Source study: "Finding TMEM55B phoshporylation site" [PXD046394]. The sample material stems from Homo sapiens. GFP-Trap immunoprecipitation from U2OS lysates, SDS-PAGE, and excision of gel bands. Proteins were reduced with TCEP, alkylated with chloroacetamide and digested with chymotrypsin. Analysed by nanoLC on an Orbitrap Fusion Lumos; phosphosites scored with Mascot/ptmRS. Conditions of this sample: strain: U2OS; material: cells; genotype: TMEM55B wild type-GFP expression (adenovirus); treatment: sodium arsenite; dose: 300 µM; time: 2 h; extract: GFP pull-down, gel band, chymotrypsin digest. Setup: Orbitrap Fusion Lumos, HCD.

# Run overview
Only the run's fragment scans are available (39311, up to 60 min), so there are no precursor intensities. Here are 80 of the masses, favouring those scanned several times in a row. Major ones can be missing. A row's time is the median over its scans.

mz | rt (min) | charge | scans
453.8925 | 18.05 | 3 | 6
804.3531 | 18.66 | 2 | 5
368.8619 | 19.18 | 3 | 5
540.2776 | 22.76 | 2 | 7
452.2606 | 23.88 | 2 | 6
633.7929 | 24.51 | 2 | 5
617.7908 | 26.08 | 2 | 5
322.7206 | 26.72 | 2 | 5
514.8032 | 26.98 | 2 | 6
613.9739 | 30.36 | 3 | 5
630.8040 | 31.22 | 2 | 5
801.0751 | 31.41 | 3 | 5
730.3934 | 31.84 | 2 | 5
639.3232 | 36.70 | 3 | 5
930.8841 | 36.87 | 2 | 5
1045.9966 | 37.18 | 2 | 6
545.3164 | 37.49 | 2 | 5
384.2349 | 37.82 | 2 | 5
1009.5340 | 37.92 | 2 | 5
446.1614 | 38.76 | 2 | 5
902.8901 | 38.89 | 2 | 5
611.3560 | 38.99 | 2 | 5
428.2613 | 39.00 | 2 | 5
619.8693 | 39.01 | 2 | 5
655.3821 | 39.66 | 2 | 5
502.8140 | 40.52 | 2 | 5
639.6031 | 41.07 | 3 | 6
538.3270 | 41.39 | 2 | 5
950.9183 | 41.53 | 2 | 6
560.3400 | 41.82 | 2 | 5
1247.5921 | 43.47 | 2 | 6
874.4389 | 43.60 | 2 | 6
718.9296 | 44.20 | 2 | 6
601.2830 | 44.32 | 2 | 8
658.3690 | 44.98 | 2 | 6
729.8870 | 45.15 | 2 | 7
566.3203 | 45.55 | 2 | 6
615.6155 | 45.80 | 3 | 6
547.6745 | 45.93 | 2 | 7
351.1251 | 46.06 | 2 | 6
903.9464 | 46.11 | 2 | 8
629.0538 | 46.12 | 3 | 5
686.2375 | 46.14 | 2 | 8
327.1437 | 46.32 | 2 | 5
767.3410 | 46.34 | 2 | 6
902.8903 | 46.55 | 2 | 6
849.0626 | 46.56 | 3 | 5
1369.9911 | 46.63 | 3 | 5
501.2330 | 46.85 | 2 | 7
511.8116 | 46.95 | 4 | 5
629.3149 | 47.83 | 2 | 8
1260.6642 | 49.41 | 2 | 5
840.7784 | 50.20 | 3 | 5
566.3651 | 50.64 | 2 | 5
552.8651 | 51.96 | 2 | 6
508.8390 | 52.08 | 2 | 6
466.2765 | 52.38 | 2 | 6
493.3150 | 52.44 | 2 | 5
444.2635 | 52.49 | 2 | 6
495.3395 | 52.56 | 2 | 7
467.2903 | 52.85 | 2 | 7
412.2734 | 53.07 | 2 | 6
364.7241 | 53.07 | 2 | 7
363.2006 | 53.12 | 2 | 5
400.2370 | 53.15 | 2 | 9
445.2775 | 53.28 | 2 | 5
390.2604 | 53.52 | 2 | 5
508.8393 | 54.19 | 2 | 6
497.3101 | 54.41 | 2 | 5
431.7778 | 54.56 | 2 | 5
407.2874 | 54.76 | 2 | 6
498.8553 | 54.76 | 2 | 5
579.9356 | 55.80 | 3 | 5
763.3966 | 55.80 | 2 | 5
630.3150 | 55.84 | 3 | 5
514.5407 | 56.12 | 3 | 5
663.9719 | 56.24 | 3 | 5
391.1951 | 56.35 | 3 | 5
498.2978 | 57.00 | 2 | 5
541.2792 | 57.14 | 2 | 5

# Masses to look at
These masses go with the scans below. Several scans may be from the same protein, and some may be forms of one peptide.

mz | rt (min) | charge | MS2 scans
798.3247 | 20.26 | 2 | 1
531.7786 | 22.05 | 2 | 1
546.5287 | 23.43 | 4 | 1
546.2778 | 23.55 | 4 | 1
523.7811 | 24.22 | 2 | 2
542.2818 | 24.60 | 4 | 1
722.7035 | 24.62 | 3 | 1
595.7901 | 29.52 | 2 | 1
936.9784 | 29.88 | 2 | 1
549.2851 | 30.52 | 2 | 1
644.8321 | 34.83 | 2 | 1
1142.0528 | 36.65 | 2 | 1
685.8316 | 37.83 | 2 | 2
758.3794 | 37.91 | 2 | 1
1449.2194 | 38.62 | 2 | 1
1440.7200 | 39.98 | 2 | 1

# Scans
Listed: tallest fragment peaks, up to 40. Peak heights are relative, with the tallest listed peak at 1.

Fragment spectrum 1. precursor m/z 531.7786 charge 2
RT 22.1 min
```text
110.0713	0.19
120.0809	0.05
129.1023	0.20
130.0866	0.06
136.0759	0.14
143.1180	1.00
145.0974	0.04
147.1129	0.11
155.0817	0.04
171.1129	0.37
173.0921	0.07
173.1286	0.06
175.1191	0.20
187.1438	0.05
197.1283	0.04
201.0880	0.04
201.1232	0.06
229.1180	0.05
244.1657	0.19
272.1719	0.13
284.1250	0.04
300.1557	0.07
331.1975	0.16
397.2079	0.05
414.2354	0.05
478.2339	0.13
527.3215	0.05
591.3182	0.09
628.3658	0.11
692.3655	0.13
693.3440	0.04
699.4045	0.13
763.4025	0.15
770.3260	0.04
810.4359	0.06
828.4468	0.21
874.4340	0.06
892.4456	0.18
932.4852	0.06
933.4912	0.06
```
Peak labels: 147.1129 -> y1 +K | 244.1657 -> y2 +P | 331.1975 -> y3 +S | 478.2339 -> y4 +M(+15.99) | 591.3182 -> y5 +L | 692.3655 -> y6 +T | 763.4025 -> y7 +A | 892.4456 -> y8 +E | 171.1129 -> b2 +AV | 300.1557 -> b3 +E | 129.1023 -> y1-H2O | 130.0866 -> y1-NH3 | 414.2354 -> y4-CH4SO | 527.3215 -> y5-CH4SO | 628.3658 -> y6-CH4SO | 699.4045 -> y7-CH4SO | 828.4468 -> y8-CH4SO | 874.4340 -> y8-H2O | 143.1180 -> a2 | 145.0974 -> internal AT-CO | 155.0817 -> internal AT-H2O | 173.0921 -> internal AT | 201.0880 -> internal EA | 201.1232 -> internal VE-CO | 229.1180 -> internal VE
Plausible peptides:
1. AVEATLM(+15.99)SPK: 0.99

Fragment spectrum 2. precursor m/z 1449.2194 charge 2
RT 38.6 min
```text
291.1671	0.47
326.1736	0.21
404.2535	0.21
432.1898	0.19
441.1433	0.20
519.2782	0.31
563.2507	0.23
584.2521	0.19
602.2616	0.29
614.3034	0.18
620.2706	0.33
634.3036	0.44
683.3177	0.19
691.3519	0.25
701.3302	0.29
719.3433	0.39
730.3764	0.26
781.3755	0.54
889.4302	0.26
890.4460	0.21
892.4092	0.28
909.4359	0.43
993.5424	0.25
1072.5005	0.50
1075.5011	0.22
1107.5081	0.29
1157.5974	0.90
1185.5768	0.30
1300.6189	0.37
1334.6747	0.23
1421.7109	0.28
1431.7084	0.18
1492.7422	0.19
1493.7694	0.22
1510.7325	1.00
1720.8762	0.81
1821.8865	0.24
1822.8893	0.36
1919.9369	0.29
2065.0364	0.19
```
Peak labels: 291.1671 -> y3 +SGK | 404.2535 -> y4 +I | 519.2782 -> y5 +D | 634.3036 -> y6 +D | 781.3755 -> y7 +F | 909.4359 -> y8 +Q | 1072.5005 -> y9 +Y | 1185.5768 -> y10 +L | 1300.6189 -> y11 +D | 1510.7325 -> y13 +PI | 1720.8762 -> y15 +PL | 2065.0364 -> y18 +NET | 563.2507 -> b5 | 620.2706 -> b6 +G | 719.3433 -> b7 +V | 1075.5011 -> b10 +INE | 892.4092 -> y8-NH3 | 1492.7422 -> y13-H2O | 602.2616 -> b6-H2O | 701.3302 -> b7-H2O | 326.1736 -> internal PID | 432.1898 -> internal M(+15.99)QGV | 730.3764 -> internal PIDLYQ
Plausible peptides:
1. VTSM(+15.99)QGVINETPLPIDLYQFDDISGK picked at isotope +1: 0.99

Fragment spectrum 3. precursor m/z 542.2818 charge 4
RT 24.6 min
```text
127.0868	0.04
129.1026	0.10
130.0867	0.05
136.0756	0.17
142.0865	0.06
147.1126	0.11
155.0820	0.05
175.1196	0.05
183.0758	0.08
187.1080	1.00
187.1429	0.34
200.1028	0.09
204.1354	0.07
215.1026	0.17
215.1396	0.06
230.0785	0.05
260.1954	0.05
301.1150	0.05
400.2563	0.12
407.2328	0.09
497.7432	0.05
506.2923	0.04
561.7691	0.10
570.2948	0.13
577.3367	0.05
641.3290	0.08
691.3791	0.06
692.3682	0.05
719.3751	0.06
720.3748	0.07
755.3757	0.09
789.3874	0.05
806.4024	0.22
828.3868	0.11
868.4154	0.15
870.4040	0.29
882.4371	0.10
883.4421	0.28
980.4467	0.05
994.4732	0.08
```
Peak labels: 147.1126 -> y1 +K | 204.1354 -> y2 +G | 400.2563 -> y4 +PV | 692.3682 -> y6 +EY | 994.4732 -> b9 | 497.7432 -> b9²⁺ | 561.7691 -> b10²⁺ +Q | 129.1026 -> y1-H2O | 130.0867 -> y1-NH3 | 187.1080 -> y2-NH3 | 200.1028 -> internal AAG | 136.0756 -> imm. Y
Plausible peptides:
1. IAAGRPMHC(+57.02)QVPGVEYPVGK: 0.90
Probably mixed in: DVDNAYM(+15.99)IK, charge 2, m/z 542.75; its peaks: 215.1026 -> b2 | 260.1954 -> y2 | 407.2328 -> y3 | 570.2948 -> y4 | 755.3757 -> y6 | 870.4040 -> y7

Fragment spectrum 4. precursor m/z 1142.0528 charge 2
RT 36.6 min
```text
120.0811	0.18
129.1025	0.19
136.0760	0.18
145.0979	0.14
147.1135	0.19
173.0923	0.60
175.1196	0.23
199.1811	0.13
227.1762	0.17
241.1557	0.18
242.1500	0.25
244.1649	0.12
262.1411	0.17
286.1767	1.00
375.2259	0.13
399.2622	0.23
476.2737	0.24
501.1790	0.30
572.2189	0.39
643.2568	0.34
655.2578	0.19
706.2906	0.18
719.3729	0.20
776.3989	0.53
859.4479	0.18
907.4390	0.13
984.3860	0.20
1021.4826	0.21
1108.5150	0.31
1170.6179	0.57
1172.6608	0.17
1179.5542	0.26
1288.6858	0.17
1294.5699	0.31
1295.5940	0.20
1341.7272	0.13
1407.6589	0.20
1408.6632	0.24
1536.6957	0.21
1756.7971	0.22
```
Peak labels: 147.1135 -> y1 +K | 262.1411 -> y2 +D | 375.2259 -> y3 +L | 476.2737 -> y4 +T | 719.3729 -> y6 +GW | 776.3989 -> y7 +G | 907.4390 -> y8 +M | 1021.4826 -> y9 +N | 1108.5150 -> y10 +S | 1179.5542 -> y11 +A | 1294.5699 -> y12 +D | 1407.6589 -> y13 +L | 1536.6957 -> y14 +E | 1756.7971 -> y16 +GY | 173.0923 -> b2 +TA | 286.1767 -> b3 +I | 399.2622 -> b4 +L | 129.1025 -> y1-H2O | 145.0979 -> a2 | 199.1811 -> internal IL-CO | 227.1762 -> internal IL | 242.1500 -> internal LQ | 136.0760 -> imm. Y | 1408.6632 -> y13 M+1
Plausible peptides:
1. TAILQGYELDASNMGGWTLDK: 0.99

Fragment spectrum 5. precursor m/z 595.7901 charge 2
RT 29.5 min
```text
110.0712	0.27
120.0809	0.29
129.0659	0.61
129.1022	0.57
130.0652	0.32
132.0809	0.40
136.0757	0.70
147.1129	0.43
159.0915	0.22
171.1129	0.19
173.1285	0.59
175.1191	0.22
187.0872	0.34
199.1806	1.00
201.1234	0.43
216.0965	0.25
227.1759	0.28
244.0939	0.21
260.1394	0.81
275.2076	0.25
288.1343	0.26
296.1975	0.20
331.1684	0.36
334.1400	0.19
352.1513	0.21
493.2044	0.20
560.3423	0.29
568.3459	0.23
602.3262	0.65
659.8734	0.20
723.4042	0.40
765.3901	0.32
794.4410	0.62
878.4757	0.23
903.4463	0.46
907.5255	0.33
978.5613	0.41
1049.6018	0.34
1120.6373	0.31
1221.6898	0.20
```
Peak labels: 147.1129 -> y1 +K | 903.4463 -> y7 | 288.1343 -> b2 +TW | 129.1022 -> y1-H2O | 260.1394 -> a2 | 136.0757 -> imm. Y | 159.0915 -> imm. W
Plausible peptides:
1. TWSYTYLEK: 0.90

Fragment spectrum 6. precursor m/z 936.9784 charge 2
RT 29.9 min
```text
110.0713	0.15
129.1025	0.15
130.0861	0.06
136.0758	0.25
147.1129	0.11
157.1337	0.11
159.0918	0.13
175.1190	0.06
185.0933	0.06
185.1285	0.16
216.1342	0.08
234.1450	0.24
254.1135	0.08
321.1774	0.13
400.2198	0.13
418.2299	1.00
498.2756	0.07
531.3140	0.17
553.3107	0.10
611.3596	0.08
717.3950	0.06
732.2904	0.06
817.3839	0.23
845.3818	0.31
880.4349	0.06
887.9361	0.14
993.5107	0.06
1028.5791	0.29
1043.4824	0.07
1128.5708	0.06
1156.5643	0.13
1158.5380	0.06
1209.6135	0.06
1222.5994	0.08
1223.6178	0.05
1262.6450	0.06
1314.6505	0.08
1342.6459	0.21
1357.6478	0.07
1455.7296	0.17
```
Peak labels: 147.1129 -> y1 +K | 234.1450 -> y2 +S | 321.1774 -> y3 +S | 418.2299 -> y4 +P | 531.3140 -> y5 +L | 717.3950 -> y6 +W | 1028.5791 -> y9 +PTL | 880.4349 -> y16²⁺ | 185.1285 -> b2 +IA | 845.3818 -> b8 | 1043.4824 -> b10 +PT | 1156.5643 -> b11 +L | 1342.6459 -> b12 +W | 1455.7296 -> b13 +L | 129.1025 -> y1-H2O | 130.0861 -> y1-NH3 | 216.1342 -> y2-H2O | 400.2198 -> y4-H2O | 157.1337 -> a2 | 817.3839 -> a8 | 1128.5708 -> a11 | 1314.6505 -> a12 | 185.0933 -> internal PS | 498.2756 -> internal PTLW | 611.3596 -> internal PTLWL | 110.0713 -> imm. H | 136.0758 -> imm. Y | 159.0918 -> imm. W
Plausible peptides:
1. IAYDTSGHPTLWLPSSK: 0.99

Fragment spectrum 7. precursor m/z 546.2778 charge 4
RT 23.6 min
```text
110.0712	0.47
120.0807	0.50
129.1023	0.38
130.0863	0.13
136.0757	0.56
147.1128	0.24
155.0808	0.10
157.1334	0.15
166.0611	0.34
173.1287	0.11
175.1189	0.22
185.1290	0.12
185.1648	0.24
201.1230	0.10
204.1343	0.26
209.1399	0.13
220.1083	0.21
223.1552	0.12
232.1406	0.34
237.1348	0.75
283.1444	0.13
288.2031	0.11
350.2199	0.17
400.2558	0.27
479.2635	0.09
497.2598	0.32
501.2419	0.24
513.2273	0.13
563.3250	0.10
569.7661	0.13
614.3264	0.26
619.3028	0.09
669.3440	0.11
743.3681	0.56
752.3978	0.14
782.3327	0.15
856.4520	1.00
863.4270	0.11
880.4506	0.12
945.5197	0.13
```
Against scan 3, this peptide measures about 15.98 Da heavier. Shared peaks include that scan's y1, y2 and y4. Shifted by that mass, divided by the ion's charge: that scan's b10²⁺ to 569.7661.
Peak labels: 147.1128 -> y1 +K | 204.1343 -> y2 +G | 400.2558 -> y4 +PV | 563.3250 -> y5 +Y | 185.1290 -> b2 +IA | 569.7661 -> b10²⁺ | 619.3028 -> b11²⁺ +V | 129.1023 -> y1-H2O | 130.0863 -> y1-NH3 | 157.1334 -> a2 | 110.0712 -> imm. H | 136.0757 -> imm. Y
Plausible peptides:
1. IAAGRPM(+15.99)HC(+57.02)QVPGVEYPVGK: 0.90
Probably mixed in: VHIEIGPDGR, charge 2, m/z 546.79; its peaks: 175.1189 -> y1 | 232.1406 -> y2 | 237.1348 -> b2 | 350.2199 -> b3 | 479.2635 -> b4 | 501.2419 -> y5 | 614.3264 -> y6 | 743.3681 -> y7 | 856.4520 -> y8

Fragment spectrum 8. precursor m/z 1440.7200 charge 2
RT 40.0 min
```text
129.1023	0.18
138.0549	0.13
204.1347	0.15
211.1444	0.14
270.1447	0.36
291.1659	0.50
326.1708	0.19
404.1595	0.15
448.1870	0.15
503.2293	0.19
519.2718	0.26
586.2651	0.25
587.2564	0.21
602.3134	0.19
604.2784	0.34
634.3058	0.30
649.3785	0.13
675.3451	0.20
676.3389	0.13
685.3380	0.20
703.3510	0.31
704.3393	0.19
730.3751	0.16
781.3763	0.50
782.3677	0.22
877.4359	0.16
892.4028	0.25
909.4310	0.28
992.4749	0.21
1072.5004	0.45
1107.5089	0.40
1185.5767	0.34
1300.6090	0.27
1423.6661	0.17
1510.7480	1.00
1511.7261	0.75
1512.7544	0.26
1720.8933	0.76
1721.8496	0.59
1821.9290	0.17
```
Peak labels: 204.1347 -> y2 +GK | 291.1659 -> y3 +S | 519.2718 -> y5 +DI | 634.3058 -> y6 +D | 781.3763 -> y7 +F | 909.4310 -> y8 +Q | 1072.5004 -> y9 +Y | 1185.5767 -> y10 +L | 1300.6090 -> y11 +D | 1510.7480 -> y13 +PI | 1720.8933 -> y15 +PL | 1821.9290 -> y16 +T | 604.2784 -> b6 | 703.3510 -> b7 +V | 129.1023 -> y1-H2O | 892.4028 -> y8-NH3 | 270.1447 -> b3-H2O | 586.2651 -> b6-H2O | 587.2564 -> b6-NH3 | 685.3380 -> b7-H2O | 211.1444 -> internal PL | 326.1708 -> internal PID | 404.1595 -> internal SMQG | 448.1870 -> internal TSMQ | 730.3751 -> internal PIDLYQ
Plausible peptides:
1. VTSMQGVINETPLPIDLYQFDDISGK: 0.99

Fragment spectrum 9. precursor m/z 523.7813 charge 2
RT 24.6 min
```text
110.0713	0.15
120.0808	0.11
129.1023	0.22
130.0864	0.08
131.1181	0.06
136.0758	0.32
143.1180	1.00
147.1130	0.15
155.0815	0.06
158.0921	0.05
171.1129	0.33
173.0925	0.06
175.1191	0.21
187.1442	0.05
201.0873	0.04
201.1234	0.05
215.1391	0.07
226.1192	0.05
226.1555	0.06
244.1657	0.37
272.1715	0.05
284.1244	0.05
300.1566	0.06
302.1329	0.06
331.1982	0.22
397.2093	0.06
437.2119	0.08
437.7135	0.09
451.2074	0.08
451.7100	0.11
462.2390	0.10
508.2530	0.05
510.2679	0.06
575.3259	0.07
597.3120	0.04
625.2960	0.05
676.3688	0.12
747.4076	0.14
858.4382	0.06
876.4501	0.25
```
Relative to scan 1, this peptide measures about 15.99 Da lighter. Shared peaks include that scan's b2, b3, y1, y2 and y3. Shifted by that mass: scan 1's y4 to 462.2390, y5 to 575.3259, y6 to 676.3688, y7 to 747.4076, y8 to 876.4501.
Peak labels: 147.1130 -> y1 +K | 244.1657 -> y2 +P | 331.1982 -> y3 +S | 462.2390 -> y4 +M | 575.3259 -> y5 +L | 676.3688 -> y6 +T | 747.4076 -> y7 +A | 876.4501 -> y8 +E | 171.1129 -> b2 +AV | 300.1566 -> b3 +E | 129.1023 -> y1-H2O | 130.0864 -> y1-NH3 | 226.1555 -> y2-H2O | 858.4382 -> y8-H2O | 143.1180 -> a2 | 155.0815 -> internal AT-H2O | 173.0925 -> internal AT | 187.1442 -> internal TL-CO | 201.0873 -> internal EA | 215.1391 -> internal TL | 284.1244 -> internal EAT-H2O | 302.1329 -> internal EAT
Plausible peptides:
1. AVEATLMSPK: 0.99

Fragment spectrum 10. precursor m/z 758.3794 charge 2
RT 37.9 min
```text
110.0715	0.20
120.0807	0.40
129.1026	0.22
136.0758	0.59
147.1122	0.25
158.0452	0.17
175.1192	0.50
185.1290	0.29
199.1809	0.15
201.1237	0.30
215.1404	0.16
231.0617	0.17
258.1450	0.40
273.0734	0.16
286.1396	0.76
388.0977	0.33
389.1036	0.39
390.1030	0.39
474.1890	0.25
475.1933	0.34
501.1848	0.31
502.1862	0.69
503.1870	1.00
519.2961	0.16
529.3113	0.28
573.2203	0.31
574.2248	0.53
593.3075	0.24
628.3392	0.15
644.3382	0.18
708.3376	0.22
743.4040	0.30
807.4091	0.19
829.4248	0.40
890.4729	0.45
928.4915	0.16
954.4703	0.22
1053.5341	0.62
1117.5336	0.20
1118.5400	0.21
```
Peak labels: 175.1192 -> y1 +R | 593.3075 -> y5 | 708.3376 -> y6 +D | 807.4091 -> y7 +V | 954.4703 -> y8 +F | 1117.5336 -> y9 +Y | 286.1396 -> b3 +N(+0.98)GL | 529.3113 -> y5-CH4SO | 644.3382 -> y6-CH4SO | 743.4040 -> y7-CH4SO | 890.4729 -> y8-CH4SO | 1053.5341 -> y9-CH4SO | 258.1450 -> a3 | 120.0807 -> imm. F | 136.0758 -> imm. Y | 1118.5400 -> y9 M+1
Plausible peptides:
1. N(+0.98)GLIYFVDGTM(+15.99)IR: 0.95

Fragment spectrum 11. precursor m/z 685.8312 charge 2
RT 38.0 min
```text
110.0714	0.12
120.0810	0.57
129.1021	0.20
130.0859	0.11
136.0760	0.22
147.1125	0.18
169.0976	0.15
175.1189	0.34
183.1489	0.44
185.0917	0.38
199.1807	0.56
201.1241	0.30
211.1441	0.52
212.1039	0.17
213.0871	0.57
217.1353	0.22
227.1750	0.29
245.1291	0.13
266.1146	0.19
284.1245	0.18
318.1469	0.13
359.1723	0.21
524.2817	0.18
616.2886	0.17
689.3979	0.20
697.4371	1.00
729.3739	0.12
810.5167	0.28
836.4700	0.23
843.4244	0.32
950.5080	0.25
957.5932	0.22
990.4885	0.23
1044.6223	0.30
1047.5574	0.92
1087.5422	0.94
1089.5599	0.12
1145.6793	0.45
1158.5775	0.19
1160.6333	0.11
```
Peak labels: 175.1189 -> y1 +R | 616.2886 -> y4 +YMF | 729.3739 -> y5 +L | 843.4244 -> y6 +N | 990.4885 -> y7 +F | 1087.5422 -> y8 +P | 1158.5775 -> y9 +A | 213.0871 -> b2 +DP | 284.1245 -> b3 +A | 266.1146 -> b3-H2O | 185.0917 -> a2 | 359.1723 -> internal PFN | 120.0810 -> imm. F | 136.0760 -> imm. Y
Plausible peptides:
1. DPAPFNLYMFR: 0.99

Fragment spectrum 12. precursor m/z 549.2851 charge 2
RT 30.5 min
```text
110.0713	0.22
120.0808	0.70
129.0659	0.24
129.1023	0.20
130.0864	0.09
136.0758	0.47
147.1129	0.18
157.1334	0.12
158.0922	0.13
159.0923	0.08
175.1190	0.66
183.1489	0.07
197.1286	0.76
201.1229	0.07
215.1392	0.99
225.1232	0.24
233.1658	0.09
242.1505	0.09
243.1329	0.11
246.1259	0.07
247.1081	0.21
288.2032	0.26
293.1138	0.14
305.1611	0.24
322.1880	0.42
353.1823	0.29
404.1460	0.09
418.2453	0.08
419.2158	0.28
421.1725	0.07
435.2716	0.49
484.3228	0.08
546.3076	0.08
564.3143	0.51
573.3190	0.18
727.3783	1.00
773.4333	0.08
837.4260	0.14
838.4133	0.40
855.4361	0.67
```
Peak labels: 175.1190 -> y1 +R | 322.1880 -> y2 +F | 435.2716 -> y3 +I | 564.3143 -> y4 +E | 727.3783 -> y5 +Y | 855.4361 -> y6 +Q | 243.1329 -> b2 +EI | 158.0922 -> y1-NH3 | 305.1611 -> y2-NH3 | 418.2453 -> y3-NH3 | 546.3076 -> y4-H2O | 837.4260 -> y6-H2O | 838.4133 -> y6-NH3 | 419.2158 -> y6-H2O²⁺ | 225.1232 -> b2-H2O | 353.1823 -> b3-H2O | 215.1392 -> a2 | 242.1505 -> internal IQ | 293.1138 -> internal YE | 421.1725 -> internal QYE | 120.0808 -> imm. F | 136.0758 -> imm. Y
Plausible peptides:
1. EIQYEIFR: 0.99

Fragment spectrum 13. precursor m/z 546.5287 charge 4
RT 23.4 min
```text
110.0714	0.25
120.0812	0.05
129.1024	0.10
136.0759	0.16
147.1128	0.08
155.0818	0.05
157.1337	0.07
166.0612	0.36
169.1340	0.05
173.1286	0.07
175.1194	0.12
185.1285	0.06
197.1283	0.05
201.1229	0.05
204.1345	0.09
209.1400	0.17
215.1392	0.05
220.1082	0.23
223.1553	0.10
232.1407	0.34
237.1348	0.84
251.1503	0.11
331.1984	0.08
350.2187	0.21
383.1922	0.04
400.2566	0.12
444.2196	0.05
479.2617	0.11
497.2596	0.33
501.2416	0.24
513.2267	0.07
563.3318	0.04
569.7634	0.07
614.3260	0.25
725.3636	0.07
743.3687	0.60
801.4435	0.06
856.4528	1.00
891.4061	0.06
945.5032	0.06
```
Peak labels: 147.1128 -> y1 +K | 204.1345 -> y2 +G | 400.2566 -> y4 +PV | 945.5032 -> y9 | 185.1285 -> b2 +IA | 569.7634 -> b10²⁺ | 129.1024 -> y1-H2O | 157.1337 -> a2 | 110.0714 -> imm. H | 136.0759 -> imm. Y
Plausible peptides:
1. IAAGRPM(+15.99)HC(+57.02)QVPGVEYPVGK picked at isotope +1: 0.80

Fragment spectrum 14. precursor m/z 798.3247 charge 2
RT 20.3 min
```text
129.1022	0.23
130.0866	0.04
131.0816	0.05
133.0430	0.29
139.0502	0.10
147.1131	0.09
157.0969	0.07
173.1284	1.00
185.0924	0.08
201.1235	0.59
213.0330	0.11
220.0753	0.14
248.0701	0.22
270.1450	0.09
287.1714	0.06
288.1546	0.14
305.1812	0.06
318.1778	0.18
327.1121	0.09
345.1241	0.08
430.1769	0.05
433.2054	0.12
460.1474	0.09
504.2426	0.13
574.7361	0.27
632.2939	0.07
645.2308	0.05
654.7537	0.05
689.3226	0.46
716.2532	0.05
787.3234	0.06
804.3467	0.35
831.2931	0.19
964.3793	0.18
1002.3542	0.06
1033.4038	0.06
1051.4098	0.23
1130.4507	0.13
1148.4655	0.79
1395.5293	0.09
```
Peak labels: 147.1131 -> y1 +K | 318.1778 -> y3 +GN | 433.2054 -> y4 +D | 504.2426 -> y5 +A | 689.3226 -> y7 +GQ | 804.3467 -> y8 +N(+0.98) | 964.3793 -> y9 +C(+57.02) | 1051.4098 -> y10 +S | 1148.4655 -> y11 +P | 574.7361 -> y11²⁺ | 654.7537 -> y12²⁺ +C(+57.02) | 1395.5293 -> y13 +S | 201.1235 -> b2 +SI | 288.1546 -> b3 +S | 129.1022 -> y1-H2O | 130.0866 -> y1-NH3 | 787.3234 -> y8-NH3 | 1033.4038 -> y10-H2O | 1130.4507 -> y11-H2O | 270.1450 -> b3-H2O | 430.1769 -> b4-H2O | 173.1284 -> a2 | 157.0969 -> internal PS-CO | 185.0924 -> internal PS | 220.0753 -> internal SC(+57.02)-CO | 248.0701 -> internal SC(+57.02) | 327.1121 -> internal SC(+57.02)P-H2O | 345.1241 -> internal SC(+57.02)P | 460.1474 -> internal PSC(+57.02)N(+0.98) | 645.2308 -> internal PSC(+57.02)N(+0.98)GQ | 133.0430 -> imm. C(cam)
Plausible peptides:
1. SISC(+57.02)PSC(+57.02)N(+0.98)GQADGNK: 0.99

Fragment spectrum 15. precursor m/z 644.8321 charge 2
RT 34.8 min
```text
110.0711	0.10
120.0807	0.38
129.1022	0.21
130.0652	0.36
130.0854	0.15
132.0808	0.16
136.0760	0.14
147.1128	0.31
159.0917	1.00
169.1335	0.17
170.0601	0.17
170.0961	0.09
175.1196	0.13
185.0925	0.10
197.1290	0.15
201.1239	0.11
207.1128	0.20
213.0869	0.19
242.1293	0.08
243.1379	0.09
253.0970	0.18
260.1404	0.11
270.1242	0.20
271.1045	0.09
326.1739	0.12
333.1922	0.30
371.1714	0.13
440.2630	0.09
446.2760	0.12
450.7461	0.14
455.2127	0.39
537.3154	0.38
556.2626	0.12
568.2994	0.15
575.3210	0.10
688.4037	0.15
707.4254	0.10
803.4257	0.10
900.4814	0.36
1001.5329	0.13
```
Peak labels: 147.1128 -> y1 +K | 333.1922 -> y2 +W | 446.2760 -> y3 +I | 575.3210 -> y4 +E | 688.4037 -> y5 +I | 803.4257 -> y6 +D | 900.4814 -> y7 +P | 450.7461 -> y7²⁺ | 1001.5329 -> y8 +T | 129.1022 -> y1-H2O | 130.0854 -> y1-NH3 | 270.1242 -> b2-H2O | 371.1714 -> b3-H2O | 260.1404 -> a2 | 185.0925 -> internal PD-CO | 213.0869 -> internal PD | 326.1739 -> internal PDI | 455.2127 -> internal PDIE | 568.2994 -> internal PDIEI | 159.0917 -> imm. W
Plausible peptides:
1. WTTPDIEIWK: 0.99

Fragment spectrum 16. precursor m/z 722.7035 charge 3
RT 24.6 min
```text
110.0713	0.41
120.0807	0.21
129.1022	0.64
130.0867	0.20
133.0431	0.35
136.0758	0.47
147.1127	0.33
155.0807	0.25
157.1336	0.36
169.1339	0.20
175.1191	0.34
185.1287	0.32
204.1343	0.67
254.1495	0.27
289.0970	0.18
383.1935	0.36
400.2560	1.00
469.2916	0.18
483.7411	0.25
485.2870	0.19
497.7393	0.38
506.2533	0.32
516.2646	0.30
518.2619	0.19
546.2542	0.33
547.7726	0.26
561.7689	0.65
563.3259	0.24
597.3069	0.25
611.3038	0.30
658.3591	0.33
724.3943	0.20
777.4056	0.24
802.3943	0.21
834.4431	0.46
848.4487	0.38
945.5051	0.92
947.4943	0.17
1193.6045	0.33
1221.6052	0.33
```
The same neutral mass as scan 3, in a different charge state and at about the same time. The peaks in common include scan 3's b9²⁺, b10²⁺, y1, y2 and y4.
Peak labels: 147.1127 -> y1 +K | 204.1343 -> y2 +G | 400.2560 -> y4 +PV | 563.3259 -> y5 +Y | 848.4487 -> y8 +GVE | 945.5051 -> y9 +P | 185.1287 -> b2 +IA | 469.2916 -> b5 +AGR | 834.4431 -> b8 +PMH | 497.7393 -> b9²⁺ +C(+57.02) | 561.7689 -> b10²⁺ +Q | 1221.6052 -> b11 +V | 611.3038 -> b11²⁺ | 802.3943 -> b15²⁺ | 129.1022 -> y1-H2O | 130.0867 -> y1-NH3 | 157.1336 -> a2 | 1193.6045 -> a11 | 155.0807 -> internal PG | 254.1495 -> internal VPG | 289.0970 -> internal C(+57.02)Q | 383.1935 -> internal PGVE | 546.2542 -> internal PGVEY | 110.0713 -> imm. H | 133.0431 -> imm. C(cam) | 136.0758 -> imm. Y
Plausible peptides:
1. IAAGRPMHC(+57.02)QVPGVEYPVGK: 0.99

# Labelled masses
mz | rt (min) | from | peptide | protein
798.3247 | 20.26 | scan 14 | SISC(+57.02)PSC(+57.02)N(+0.98)GQADGNK | TENM3
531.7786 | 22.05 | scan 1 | AVEATLM(+15.99)SPK | TENM3
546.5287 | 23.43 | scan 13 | IAAGRPM(+15.99)HC(+57.02)QVPGVEYPVGK picked at isotope +1 (uncertain) | TENM3, if the peptide is right
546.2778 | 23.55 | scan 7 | IAAGRPM(+15.99)HC(+57.02)QVPGVEYPVGK | TENM3
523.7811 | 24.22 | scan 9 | AVEATLMSPK | TENM3
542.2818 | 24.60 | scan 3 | IAAGRPMHC(+57.02)QVPGVEYPVGK | TENM3
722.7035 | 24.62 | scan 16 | IAAGRPMHC(+57.02)QVPGVEYPVGK | TENM3
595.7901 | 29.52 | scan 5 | TWSYTYLEK | TENM3 (or a close relative)
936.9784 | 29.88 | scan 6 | IAYDTSGHPTLWLPSSK | TENM3
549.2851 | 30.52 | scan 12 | EIQYEIFR | TENM3
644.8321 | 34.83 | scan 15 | WTTPDIEIWK | TENM3
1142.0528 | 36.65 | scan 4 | TAILQGYELDASNMGGWTLDK | TENM3
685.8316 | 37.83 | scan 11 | DPAPFNLYMFR | TENM3
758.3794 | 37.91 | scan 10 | N(+0.98)GLIYFVDGTM(+15.99)IR | TENM3
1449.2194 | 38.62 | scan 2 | VTSM(+15.99)QGVINETPLPIDLYQFDDISGK picked at isotope +1 | TENM3
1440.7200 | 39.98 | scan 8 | VTSMQGVINETPLPIDLYQFDDISGK | TENM3

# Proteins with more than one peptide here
- Scans 1, 2, 3, 4, 5, 6, 7, 8, 9, 10, 11, 12, 14, 15 and 16: 11 peptides of Teneurin-3 (TENM3, Q9P273). These scans cover residues 1098-1118, 1157-1171, 1278-1287, 1294-1306, 1376-1395, 1799-1815, 1859-1867, 2027-2052, 2089-2096, 2364-2373 and 2378-2388 of its 2699 residues. 1 of the peptides could also come from a close relative. Scan 13 may belong here too.